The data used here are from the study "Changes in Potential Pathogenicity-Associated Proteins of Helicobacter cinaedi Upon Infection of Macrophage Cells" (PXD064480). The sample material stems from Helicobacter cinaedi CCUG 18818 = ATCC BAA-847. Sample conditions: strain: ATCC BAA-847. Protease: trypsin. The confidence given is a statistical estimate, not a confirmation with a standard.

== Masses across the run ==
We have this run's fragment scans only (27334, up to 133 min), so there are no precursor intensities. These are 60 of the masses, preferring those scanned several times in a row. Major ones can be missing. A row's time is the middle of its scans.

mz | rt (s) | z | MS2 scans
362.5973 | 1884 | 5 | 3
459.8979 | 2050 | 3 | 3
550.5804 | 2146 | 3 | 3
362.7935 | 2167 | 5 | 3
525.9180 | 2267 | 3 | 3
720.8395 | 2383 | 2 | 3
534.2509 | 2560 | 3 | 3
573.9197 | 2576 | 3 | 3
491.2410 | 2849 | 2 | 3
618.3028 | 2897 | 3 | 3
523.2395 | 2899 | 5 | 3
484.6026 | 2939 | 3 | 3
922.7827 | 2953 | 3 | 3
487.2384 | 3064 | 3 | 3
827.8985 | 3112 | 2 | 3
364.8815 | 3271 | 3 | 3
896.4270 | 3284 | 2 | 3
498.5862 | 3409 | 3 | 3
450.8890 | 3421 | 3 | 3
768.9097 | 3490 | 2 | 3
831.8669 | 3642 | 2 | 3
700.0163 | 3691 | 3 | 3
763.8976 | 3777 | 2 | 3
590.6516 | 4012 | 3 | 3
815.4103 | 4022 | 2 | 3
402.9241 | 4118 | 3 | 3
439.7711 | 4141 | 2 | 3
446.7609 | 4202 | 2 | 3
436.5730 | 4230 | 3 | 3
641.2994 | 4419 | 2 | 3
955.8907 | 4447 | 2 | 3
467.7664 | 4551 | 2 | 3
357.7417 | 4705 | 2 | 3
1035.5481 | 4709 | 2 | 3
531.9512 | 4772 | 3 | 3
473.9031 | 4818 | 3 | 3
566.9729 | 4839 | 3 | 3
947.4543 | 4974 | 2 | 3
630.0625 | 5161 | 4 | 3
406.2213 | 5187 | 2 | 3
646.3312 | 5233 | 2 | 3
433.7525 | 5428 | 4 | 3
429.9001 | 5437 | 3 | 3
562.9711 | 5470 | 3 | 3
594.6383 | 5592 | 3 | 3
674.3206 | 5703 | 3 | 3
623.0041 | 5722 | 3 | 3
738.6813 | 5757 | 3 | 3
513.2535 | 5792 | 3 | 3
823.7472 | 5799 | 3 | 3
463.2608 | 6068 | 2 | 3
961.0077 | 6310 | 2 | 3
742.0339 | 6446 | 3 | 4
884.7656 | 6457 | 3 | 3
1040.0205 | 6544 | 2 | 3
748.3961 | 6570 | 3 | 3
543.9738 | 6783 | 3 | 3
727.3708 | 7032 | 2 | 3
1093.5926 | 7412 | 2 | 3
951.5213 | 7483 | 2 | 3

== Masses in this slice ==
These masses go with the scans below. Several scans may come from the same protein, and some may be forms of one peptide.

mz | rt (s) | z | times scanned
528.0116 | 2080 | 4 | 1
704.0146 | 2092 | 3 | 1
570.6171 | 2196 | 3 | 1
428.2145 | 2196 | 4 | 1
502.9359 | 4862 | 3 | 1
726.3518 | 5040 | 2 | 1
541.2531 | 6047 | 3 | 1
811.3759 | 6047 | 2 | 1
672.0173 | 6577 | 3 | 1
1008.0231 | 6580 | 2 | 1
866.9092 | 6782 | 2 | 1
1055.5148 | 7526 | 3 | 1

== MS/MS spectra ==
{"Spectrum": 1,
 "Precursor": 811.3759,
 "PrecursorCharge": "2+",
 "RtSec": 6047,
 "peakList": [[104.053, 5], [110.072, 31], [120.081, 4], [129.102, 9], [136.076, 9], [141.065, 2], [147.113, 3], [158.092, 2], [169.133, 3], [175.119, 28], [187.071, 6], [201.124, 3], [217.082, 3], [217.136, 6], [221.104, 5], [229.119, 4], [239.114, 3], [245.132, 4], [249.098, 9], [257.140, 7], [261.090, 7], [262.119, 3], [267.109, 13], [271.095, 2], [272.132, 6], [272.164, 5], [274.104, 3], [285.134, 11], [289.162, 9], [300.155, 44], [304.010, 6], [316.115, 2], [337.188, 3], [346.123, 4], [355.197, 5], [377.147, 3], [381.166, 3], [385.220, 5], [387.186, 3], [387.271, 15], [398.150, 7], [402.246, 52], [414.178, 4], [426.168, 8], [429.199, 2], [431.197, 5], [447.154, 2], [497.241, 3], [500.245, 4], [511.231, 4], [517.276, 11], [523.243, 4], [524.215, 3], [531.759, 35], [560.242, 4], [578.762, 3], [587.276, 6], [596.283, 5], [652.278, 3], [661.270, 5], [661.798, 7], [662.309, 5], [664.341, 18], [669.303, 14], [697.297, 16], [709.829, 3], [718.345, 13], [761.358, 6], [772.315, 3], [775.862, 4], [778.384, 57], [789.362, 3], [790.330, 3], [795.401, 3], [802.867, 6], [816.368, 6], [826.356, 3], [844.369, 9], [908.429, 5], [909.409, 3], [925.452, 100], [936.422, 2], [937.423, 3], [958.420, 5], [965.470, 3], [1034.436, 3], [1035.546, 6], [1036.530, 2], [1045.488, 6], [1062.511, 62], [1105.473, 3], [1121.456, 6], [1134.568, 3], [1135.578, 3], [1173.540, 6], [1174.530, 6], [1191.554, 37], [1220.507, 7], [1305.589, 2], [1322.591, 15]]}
Peptide: ADLMEHFNFDINR
P(correct): 99%
Identified fragments: 104.05 Imm-M; 110.07 Imm-H; 120.08 Imm-F; 158.09 y1-NH3; 175.12 y1; 187.07 b2; 201.12 internal DL-CO; 217.14 internal LM-CO; 229.12 internal DL; 239.11 internal EH-CO; 245.13 internal LM; 249.10 internal EH-H2O; 257.14 internal HF-CO; 261.09 internal ME; 262.12 internal FN; 267.11 internal EH; 272.13 y2-NH3; 272.16 a3; 285.13 internal HF; 289.16 y2; 300.16 b3; 377.15 internal NFD; 385.22 y3-NH3; 398.15 internal MEH; 402.25 y3; 414.18 internal EHF; 431.20 b4; 500.25 y4-NH3; 511.23 internal LMEH; 517.28 y4; 523.24 y8-NH3++; 524.22 internal FNFD; 531.76 y8++; 560.24 b5; 587.28 y9-H2O++; 596.28 y9++; 661.80 y10++; 664.34 y5; 669.30 a6; 697.30 b6; 709.83 y11-NH3++; 718.35 y11++; 761.36 y6-NH3; 775.86 y12++; 778.38 y6; 802.87 parent-NH3++; 816.37 a7; 826.36 b7-H2O; 844.37 b7; 908.43 y7-NH3; 925.45 y7; 1045.49 y8-NH3; 1062.51 y8; 1105.47 b9; 1173.54 y9-H2O; 1174.53 y9-NH3; 1191.55 y9; 1220.51 b10; 1322.59 y10

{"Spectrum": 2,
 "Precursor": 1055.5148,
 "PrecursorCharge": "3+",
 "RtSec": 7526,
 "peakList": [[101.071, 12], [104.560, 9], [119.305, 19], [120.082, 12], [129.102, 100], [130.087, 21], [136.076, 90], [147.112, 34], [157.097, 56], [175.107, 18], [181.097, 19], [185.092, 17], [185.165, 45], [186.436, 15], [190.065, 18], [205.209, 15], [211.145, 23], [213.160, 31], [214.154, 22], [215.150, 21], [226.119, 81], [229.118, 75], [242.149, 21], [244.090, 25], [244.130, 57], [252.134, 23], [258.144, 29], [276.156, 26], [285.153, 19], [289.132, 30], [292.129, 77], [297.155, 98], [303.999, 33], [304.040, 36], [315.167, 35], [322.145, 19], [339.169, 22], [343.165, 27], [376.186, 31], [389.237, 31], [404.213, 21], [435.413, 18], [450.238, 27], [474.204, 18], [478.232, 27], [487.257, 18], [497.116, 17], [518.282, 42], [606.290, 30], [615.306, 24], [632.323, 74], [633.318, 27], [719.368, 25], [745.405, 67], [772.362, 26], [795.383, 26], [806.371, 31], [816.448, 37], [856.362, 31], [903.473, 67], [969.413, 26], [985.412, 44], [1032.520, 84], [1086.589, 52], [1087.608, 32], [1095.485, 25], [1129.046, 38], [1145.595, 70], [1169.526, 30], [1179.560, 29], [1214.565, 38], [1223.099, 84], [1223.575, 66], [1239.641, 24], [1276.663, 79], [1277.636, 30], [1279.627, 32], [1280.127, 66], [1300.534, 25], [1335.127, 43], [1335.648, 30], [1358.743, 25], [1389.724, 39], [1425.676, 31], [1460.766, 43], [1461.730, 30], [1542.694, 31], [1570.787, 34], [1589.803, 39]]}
Peptide: GVSAYQISTGEAC[Carbamidomethyl]HLEALMIESALNELEK with an M+1 precursor
P(correct): 99%
Identified fragments: 101.07 Imm-Q; 129.10 a2; 130.09 y1-NH3; 136.08 Imm-Y; 147.11 y1; 157.10 b2; 214.15 internal QI-CO; 226.12 b3-H2O; 242.15 internal QI; 244.09 internal NE; 244.13 b3; 258.14 y2-H2O; 276.16 y2; 292.13 internal YQ; 297.16 b4-H2O; 315.17 b4; 389.24 y3; 450.24 a5; 478.23 b5; 487.26 internal LMIE; 518.28 y4; 606.29 b6; 615.31 y5-NH3; 632.32 y5; 719.37 b7; 745.41 y6; 816.45 y7; 903.47 y8; 1032.52 y9; 1129.05 y20++; 1145.60 y10; 1179.56 y21++; 1214.57 y22-NH3++; 1223.10 y22++; 1276.66 y11; 1279.63 y23++; 1280.13 y23++ iso1; 1335.13 y24-NH3++; 1389.72 y12; 1460.77 y13; 1589.80 y14

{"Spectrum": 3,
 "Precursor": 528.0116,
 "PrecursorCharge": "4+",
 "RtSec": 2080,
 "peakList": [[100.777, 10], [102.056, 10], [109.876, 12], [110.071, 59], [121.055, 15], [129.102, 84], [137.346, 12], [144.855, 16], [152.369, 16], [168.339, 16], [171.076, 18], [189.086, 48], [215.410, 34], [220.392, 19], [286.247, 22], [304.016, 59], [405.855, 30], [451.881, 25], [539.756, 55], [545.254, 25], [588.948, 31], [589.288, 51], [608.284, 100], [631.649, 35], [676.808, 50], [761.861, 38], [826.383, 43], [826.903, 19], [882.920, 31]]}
Peptide: SEKLEGLHHNEFNRNER
P(correct): 90%
Identified fragments: 110.07 Imm-H; 189.09 a2; 405.86 y9+++; 539.76 y8++; 588.95 y14+++; 589.29 y14+++ iso1; 608.28 y9++; 631.65 y15+++; 676.81 y10++; 761.86 y12++; 826.38 y13++; 882.92 y14++

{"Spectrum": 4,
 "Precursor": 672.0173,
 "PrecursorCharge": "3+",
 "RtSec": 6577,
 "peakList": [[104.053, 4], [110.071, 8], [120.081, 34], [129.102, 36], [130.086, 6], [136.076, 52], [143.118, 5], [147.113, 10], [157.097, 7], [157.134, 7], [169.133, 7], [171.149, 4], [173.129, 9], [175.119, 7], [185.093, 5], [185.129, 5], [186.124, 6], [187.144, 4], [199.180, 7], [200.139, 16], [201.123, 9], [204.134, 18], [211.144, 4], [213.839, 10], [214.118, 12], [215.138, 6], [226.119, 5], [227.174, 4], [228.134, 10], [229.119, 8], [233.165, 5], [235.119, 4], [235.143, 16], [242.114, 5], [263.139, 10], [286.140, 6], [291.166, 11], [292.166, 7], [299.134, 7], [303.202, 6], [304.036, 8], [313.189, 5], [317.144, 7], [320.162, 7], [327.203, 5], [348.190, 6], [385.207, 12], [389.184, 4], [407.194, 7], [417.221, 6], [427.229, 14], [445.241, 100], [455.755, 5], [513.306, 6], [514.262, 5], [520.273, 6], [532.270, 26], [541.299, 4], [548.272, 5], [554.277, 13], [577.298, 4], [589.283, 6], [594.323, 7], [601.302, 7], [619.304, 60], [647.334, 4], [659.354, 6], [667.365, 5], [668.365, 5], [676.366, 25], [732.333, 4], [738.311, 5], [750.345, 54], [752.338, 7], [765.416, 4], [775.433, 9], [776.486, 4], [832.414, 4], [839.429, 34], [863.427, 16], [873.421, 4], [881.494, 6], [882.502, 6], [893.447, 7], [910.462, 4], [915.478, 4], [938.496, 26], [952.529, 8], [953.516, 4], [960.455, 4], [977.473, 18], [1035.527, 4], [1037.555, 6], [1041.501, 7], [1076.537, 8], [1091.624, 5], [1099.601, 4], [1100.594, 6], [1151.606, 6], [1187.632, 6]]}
Peptide: YKDLGVYVVNLMSSPGSGK
P(correct): 99%
Identified fragments: 104.05 Imm-M; 129.10 y1-H2O; 130.09 y1-NH3; 136.08 Imm-Y; 147.11 y1; 157.10 internal GV; 185.09 internal SP; 186.12 y2-H2O; 200.14 internal NL-CO; 201.12 internal DL-CO; 204.13 y2; 214.12 y5-H2O++; 228.13 internal NL; 229.12 internal DL; 235.14 internal VY-CO; 242.11 internal SPG; 263.14 internal VY; 286.14 internal DLG; 291.17 y3; 292.17 b2; 299.13 internal PGSG; 313.19 internal VVN; 320.16 internal GVY; 327.20 internal VNL; 348.19 y4; 385.21 internal DLGV; 389.18 b3-H2O; 407.19 b3; 427.23 y5-H2O; 445.24 y5; 514.26 y6-H2O; 520.27 b4; 532.27 y6; 577.30 b5; 619.30 y7; 676.37 b6; 732.33 y8-H2O; 750.35 y8; 839.43 b7; 863.43 y9; 938.50 b8; 977.47 y10; 1037.56 b9; 1076.54 y11; 1151.61 b10

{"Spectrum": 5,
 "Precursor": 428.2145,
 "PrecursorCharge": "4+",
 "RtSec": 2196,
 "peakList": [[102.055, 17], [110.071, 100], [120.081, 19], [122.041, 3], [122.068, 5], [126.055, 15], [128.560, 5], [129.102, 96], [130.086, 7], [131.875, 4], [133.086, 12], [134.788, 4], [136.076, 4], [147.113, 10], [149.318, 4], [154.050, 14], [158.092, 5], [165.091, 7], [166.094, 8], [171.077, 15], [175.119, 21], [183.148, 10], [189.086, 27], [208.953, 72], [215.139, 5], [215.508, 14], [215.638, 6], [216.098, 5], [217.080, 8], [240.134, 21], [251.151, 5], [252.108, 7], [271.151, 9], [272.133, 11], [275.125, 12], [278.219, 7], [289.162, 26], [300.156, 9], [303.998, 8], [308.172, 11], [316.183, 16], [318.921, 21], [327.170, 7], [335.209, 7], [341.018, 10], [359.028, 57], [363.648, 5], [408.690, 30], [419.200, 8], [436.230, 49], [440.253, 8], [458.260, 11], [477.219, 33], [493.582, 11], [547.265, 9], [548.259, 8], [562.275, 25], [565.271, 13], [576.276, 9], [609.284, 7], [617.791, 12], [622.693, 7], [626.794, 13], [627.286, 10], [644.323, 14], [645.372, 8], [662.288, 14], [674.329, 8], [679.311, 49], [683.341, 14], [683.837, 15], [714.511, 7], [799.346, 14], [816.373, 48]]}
Compared with scan 3, this peptide measures about 399.19 Da lighter. Moved by the same mass, divided by the ion's charge: that scan's y9++ to 408.69 (y6++ here), y10++ to 477.22 (y7++ here), y12++ to 562.28 (y9++ here), y13++ to 626.79 (y10++ here), y14++ to 683.34 (y11++ here).
Peptide: SEKLEGLHHNEFNR
P(correct): 99%
Identified fragments: 102.06 Imm-E; 110.07 Imm-H; 120.08 Imm-F; 158.09 y1-NH3; 175.12 y1; 189.09 a2; 217.08 b2; 251.15 internal LH; 252.11 internal HN; 271.15 y2-H2O; 272.13 y2-NH3; 275.13 internal HH; 289.16 y2; 300.16 internal LEG; 308.17 internal GLH; 327.17 b3-H2O; 408.69 y6++; 419.20 y3-NH3; 436.23 y3; 440.25 b4-H2O; 458.26 b4; 477.22 y7++; 547.27 y4-H2O; 562.28 y9++; 565.27 y4; 617.79 y10-H2O++; 626.79 y10++; 644.32 b6; 662.29 y5-NH3; 674.33 y11-H2O++; 679.31 y5; 683.34 y11++; 683.84 y11++ iso1; 799.35 y6-NH3; 816.37 y6

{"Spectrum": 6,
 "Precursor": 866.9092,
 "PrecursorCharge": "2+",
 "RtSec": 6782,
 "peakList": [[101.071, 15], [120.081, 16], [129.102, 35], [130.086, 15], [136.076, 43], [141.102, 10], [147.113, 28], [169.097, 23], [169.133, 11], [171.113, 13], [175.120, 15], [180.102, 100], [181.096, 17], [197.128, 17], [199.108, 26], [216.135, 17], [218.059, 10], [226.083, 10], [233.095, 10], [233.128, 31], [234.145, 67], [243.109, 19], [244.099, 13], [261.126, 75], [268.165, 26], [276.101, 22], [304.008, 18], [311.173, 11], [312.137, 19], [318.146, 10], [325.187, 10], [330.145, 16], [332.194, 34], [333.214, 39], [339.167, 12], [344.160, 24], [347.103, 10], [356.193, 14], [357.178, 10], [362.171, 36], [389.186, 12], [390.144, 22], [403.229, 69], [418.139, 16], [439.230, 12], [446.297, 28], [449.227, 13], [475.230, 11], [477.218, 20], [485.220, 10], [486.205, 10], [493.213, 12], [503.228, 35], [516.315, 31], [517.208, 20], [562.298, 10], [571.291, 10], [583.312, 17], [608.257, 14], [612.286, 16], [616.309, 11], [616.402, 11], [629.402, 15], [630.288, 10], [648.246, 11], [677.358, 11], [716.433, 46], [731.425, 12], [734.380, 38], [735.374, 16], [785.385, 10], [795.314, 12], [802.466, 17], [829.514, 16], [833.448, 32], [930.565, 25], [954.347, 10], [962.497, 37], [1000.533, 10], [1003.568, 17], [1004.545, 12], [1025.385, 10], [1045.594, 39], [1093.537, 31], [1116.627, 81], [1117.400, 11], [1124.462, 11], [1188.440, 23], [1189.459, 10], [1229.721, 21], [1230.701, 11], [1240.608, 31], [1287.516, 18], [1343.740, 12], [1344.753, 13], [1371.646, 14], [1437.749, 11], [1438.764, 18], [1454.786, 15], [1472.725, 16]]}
Peptide: YPTMFMC[Carbamidomethyl]ADAVIVSK
P(correct): 99%
Identified fragments: 120.08 Imm-F; 129.10 y1-H2O; 130.09 y1-NH3; 136.08 Imm-Y; 147.11 y1; 216.14 y2-H2O; 233.13 a2; 234.15 y2; 261.13 b2; 312.14 internal PTM-H2O; 330.15 internal PTM; 333.21 y3; 344.16 b3-H2O; 347.10 internal C[Carbamidomethyl]AD; 357.18 internal ADAV; 362.17 b3; 418.14 internal C[Carbamidomethyl]ADA; 446.30 y4; 477.22 internal PTMF; 493.21 b4; 608.26 internal PTMFM; 616.40 y6; 731.43 y7; 802.47 y8; 962.50 y9; 1093.54 y10; 1240.61 y11; 1287.52 b11; 1371.65 y12
Likely interfering peptide: IM[Oxidation]QNIADTISLIAGQK, charge 2, m/z 866.47; its peaks: 332.19 y3; 389.19 b3; 403.23 y4; 503.23 b4; 516.32 y5; 616.31 b5; 629.40 y6; 716.43 y7; 829.51 y8; 930.57 y9; 1045.59 y10; 1116.63 y11

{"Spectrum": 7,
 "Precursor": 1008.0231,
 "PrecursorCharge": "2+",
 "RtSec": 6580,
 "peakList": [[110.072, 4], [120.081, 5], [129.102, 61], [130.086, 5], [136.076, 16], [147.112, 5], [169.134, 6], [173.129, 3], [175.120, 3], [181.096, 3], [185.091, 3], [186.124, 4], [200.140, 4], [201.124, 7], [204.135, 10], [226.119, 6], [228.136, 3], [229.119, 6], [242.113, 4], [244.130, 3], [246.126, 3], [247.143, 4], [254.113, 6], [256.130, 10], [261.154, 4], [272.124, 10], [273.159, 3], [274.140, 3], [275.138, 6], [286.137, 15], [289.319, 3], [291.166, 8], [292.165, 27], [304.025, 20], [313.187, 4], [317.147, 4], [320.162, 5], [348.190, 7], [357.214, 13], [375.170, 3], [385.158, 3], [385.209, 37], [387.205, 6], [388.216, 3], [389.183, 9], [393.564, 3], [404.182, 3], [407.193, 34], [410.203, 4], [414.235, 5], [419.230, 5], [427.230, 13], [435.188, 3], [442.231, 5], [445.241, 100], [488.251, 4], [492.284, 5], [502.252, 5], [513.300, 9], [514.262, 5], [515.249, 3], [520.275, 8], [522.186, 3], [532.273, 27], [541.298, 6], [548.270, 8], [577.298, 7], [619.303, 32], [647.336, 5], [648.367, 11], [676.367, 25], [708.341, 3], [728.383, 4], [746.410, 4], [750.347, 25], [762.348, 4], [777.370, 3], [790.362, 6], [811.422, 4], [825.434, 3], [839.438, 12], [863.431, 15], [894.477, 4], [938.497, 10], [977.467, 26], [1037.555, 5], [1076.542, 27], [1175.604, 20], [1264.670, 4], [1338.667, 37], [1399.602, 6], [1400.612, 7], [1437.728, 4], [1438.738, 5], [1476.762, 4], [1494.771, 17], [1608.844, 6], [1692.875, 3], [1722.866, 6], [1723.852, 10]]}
Peptide: YKDLGVYVVNLMSSPGSGK with an M+1 precursor
P(correct): 99%
Identified fragments: 129.10 y1-H2O; 130.09 y1-NH3; 136.08 Imm-Y; 147.11 y1; 185.09 internal SP; 186.12 y2-H2O; 200.14 internal NL-CO; 201.12 internal DL-CO; 204.14 y2; 228.14 internal NL; 229.12 internal DL; 242.11 internal SPG; 244.13 internal KD; 254.11 internal SSP-H2O; 272.12 internal SSP; 273.16 y3-H2O; 274.14 y3-NH3; 275.14 b2-NH3; 286.14 internal DLG; 291.17 y3; 292.17 b2; 313.19 internal VVN; 320.16 internal GVY; 348.19 y4; 357.21 internal KDL; 385.21 internal DLGV; 389.18 b3-H2O; 407.19 b3; 414.24 internal KDLG; 419.23 internal GVYV; 427.23 y5-H2O; 445.24 y5; 492.28 a4; 514.26 y6-H2O; 515.25 y6-NH3; 520.28 b4; 532.27 y6; 577.30 b5; 619.30 y7; 648.37 a6; 676.37 b6; 750.35 y8; 839.44 b7; 863.43 y9; 938.50 b8; 977.47 y10; 1037.56 b9; 1076.54 y11; 1175.60 y12; 1264.67 b11; 1338.67 y13; 1437.73 y14; 1438.74 y14 iso1; 1476.76 y15-H2O; 1494.77 y15; 1722.87 y17; 1723.85 b16

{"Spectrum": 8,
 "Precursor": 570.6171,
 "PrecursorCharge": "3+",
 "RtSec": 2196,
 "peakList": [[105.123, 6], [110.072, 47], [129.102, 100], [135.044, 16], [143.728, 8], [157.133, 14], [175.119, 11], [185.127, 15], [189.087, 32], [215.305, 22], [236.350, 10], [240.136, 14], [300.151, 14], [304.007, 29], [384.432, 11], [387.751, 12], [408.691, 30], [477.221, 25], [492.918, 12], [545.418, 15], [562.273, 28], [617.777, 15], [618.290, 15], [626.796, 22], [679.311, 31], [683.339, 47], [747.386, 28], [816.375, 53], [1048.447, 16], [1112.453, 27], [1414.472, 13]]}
The same neutral mass as scan 5, at another charge and at about the same time. The peaks in common include scan 5's y1, y5, y6, y6++, y7++, y9++, y10++ and y11++.
Peptide: SEKLEGLHHNEFNR
P(correct): 99%
Identified fragments: 110.07 Imm-H; 175.12 y1; 189.09 a2; 408.69 y6++; 477.22 y7++; 562.27 y9++; 626.80 y10++; 679.31 y5; 683.34 y11++; 747.39 y12++; 816.38 y6

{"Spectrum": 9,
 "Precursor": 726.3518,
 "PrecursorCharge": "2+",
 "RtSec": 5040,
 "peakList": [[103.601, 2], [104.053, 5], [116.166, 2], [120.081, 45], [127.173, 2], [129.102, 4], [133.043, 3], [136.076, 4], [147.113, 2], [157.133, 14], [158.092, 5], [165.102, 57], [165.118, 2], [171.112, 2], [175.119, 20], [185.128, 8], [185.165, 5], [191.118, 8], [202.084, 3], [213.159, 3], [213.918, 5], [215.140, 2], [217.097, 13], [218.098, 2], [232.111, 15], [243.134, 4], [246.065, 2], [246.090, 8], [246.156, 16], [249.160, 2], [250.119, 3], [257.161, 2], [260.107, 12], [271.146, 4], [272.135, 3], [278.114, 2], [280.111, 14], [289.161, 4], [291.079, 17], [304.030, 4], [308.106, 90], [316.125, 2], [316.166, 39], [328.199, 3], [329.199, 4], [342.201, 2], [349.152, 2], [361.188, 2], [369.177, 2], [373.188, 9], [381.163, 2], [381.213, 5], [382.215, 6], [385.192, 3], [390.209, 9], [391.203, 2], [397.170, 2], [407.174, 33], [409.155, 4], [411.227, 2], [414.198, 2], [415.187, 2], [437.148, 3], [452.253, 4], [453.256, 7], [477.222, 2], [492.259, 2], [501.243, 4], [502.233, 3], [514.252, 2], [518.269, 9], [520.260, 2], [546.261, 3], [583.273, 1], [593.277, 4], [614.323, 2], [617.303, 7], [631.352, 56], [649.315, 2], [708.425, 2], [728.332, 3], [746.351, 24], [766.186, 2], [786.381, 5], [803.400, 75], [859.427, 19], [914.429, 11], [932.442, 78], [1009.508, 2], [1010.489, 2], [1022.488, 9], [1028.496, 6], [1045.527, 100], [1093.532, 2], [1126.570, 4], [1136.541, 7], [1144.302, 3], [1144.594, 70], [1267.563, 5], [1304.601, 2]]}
Peptide: FC[Carbamidomethyl]VLEGDLQTNR
P(correct): 99%
Identified fragments: 120.08 Imm-F; 133.04 Imm-C(cam); 158.09 y1-NH3; 175.12 y1; 185.17 internal VL-CO; 213.16 internal VL; 215.14 internal LE-CO; 232.11 internal C[Carbamidomethyl]V-CO; 243.13 internal LE; 260.11 internal C[Carbamidomethyl]V; 272.14 y2-NH3; 280.11 a2; 289.16 y2; 308.11 b2; 342.20 internal VLE; 373.19 internal C[Carbamidomethyl]VL; 390.21 y3; 407.17 b3; 414.20 internal GDLQ; 501.24 y4-NH3; 502.23 internal C[Carbamidomethyl]VLE; 518.27 y4; 520.26 b4; 614.32 y5-NH3; 631.35 y5; 786.38 y7-NH3; 803.40 y7; 914.43 y8-H2O; 932.44 y8; 1028.50 y9-NH3; 1045.53 y9; 1144.59 y10

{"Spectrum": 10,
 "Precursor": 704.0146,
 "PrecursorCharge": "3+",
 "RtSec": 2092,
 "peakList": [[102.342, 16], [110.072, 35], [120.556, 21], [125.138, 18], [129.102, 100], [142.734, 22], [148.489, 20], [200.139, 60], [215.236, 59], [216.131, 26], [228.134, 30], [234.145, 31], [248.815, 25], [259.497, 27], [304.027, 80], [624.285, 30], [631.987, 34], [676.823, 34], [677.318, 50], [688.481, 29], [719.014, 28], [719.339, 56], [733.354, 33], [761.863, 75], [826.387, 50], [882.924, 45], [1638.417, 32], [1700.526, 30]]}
Peptide: SEKLEGLHHNEFNRNER with an M+1 precursor
P(correct): 90%
Identified fragments: 110.07 Imm-H; 676.82 y10++; 733.35 y11++; 761.86 y12++; 826.39 y13++; 882.92 y14++

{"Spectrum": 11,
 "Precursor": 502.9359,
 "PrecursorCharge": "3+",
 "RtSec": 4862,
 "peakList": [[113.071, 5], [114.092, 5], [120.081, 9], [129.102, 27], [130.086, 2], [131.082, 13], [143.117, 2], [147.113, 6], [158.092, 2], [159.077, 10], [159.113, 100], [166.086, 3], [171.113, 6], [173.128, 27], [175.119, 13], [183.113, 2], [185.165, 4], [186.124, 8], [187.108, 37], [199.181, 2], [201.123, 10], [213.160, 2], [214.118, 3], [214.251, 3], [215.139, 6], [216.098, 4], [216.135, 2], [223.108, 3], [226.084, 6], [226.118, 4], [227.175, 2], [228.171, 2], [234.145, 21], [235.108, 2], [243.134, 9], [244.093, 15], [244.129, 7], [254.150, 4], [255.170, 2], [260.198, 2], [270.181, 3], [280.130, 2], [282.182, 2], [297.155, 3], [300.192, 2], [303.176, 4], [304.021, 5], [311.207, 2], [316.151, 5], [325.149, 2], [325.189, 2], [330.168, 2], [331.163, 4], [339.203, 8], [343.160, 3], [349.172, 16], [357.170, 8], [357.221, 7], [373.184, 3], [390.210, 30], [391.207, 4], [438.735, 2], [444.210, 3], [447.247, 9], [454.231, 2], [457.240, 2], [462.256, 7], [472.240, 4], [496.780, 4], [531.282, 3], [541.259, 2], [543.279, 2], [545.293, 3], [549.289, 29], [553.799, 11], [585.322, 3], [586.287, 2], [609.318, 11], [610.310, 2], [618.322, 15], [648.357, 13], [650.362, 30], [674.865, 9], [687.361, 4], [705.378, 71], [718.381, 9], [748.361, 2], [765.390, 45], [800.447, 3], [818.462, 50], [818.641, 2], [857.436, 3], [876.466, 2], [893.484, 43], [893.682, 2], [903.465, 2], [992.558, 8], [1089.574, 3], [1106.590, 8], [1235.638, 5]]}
Peptide: ASIENVKDFISQR
P(correct): 99%
Identified fragments: 120.08 Imm-F; 131.08 a2; 158.09 y1-NH3; 159.08 b2; 175.12 y1; 254.15 b3-H2O; 303.18 y2; 325.15 internal ENV-H2O; 330.17 internal SIE; 343.16 internal ENV; 373.18 y3-NH3; 390.21 y3; 438.74 y7-NH3++; 444.21 internal SIEN; 447.25 y7++; 457.24 internal NVKD; 496.78 y8++; 545.29 y9-NH3++; 553.80 y9++; 609.32 y10-H2O++; 618.32 y10++; 650.36 y5; 674.87 y11++; 718.38 y12++; 748.36 y6-NH3; 765.39 y6; 857.44 b8; 893.48 y7; 992.56 y8; 1089.57 y9-NH3; 1106.59 y9; 1235.64 y10

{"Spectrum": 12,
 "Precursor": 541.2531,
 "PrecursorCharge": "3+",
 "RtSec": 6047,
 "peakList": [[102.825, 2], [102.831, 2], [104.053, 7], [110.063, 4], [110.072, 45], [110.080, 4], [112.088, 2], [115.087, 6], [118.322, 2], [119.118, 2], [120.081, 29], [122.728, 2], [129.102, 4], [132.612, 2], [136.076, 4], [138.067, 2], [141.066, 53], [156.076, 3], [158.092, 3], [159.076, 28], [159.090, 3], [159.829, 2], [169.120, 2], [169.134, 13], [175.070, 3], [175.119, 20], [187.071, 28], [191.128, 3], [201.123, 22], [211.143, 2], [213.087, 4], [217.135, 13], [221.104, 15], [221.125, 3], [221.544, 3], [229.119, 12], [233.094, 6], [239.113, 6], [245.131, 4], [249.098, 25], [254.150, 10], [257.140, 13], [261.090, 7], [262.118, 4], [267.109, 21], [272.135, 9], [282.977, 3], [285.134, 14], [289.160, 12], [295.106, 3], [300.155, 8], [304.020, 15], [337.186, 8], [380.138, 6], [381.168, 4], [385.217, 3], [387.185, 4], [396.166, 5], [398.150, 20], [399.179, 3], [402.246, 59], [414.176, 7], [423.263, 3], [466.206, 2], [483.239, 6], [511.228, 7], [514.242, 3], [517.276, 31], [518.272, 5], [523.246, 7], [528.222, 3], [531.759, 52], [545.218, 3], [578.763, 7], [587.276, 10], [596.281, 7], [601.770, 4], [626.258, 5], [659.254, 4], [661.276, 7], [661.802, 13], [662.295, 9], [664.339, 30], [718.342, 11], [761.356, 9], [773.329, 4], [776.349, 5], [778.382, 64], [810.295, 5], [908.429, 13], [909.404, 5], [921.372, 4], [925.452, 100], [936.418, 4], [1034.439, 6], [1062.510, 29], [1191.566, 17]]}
The same neutral mass as scan 1, at another charge and at about the same time. Shared peaks include scan 1's y5, y6, y7, y8, y8++, y9++, y10++ and y11++.
Peptide: ADLMEHFNFDINR
P(correct): 99%
Identified fragments: 104.05 Imm-M; 110.07 Imm-H; 112.09 Imm-R-NH3; 120.08 Imm-F; 158.09 y1-NH3; 159.08 a2; 175.12 y1; 187.07 b2; 201.12 internal DL-CO; 217.14 internal LM-CO; 229.12 internal DL; 233.09 internal ME-CO; 239.11 internal EH-CO; 245.13 internal LM; 249.10 internal EH-H2O; 257.14 internal HF-CO; 261.09 internal ME; 262.12 internal FN; 267.11 internal EH; 272.14 y2-NH3; 285.13 internal HF; 289.16 y2; 300.16 b3; 380.14 internal MEH-H2O; 385.22 y3-NH3; 396.17 internal EHF-H2O; 398.15 internal MEH; 399.18 internal HFN; 402.25 y3; 414.18 internal EHF; 517.28 y4; 523.25 y8-NH3++; 528.22 internal EHFN; 531.76 y8++; 545.22 internal MEHF; 587.28 y9-H2O++; 596.28 y9++; 661.80 y10++; 664.34 y5; 718.34 y11++; 761.36 y6-NH3; 778.38 y6; 908.43 y7-NH3; 925.45 y7; 1062.51 y8

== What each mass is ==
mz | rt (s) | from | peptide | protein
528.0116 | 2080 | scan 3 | SEKLEGLHHNEFNRNER | hypB
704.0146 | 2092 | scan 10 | SEKLEGLHHNEFNRNER with an M+1 precursor | hypB
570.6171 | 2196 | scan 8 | SEKLEGLHHNEFNR | hypB
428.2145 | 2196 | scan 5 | SEKLEGLHHNEFNR | hypB
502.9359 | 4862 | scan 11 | ASIENVKDFISQR | hypB
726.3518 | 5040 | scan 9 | FC[Carbamidomethyl]VLEGDLQTNR | hypB
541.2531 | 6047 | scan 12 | ADLMEHFNFDINR | hypB
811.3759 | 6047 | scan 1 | ADLMEHFNFDINR | hypB
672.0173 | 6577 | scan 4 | YKDLGVYVVNLMSSPGSGK | hypB
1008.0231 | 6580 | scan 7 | YKDLGVYVVNLMSSPGSGK with an M+1 precursor | hypB
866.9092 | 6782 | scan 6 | YPTMFMC[Carbamidomethyl]ADAVIVSK | hypB
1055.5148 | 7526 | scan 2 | GVSAYQISTGEAC[Carbamidomethyl]HLEALMIESALNELEK with an M+1 precursor | hypB

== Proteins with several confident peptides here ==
- Scans 1, 2, 3, 4, 5, 6, 7, 8, 9, 10, 11 and 12: 8 peptides of Hydrogenase accessory protein HypB (hypB, A0AAI8QFP2). These scans cover residues 2-18, 51-69, 84-95, 104-132, 179-206 and 229-241 of its 252 residues.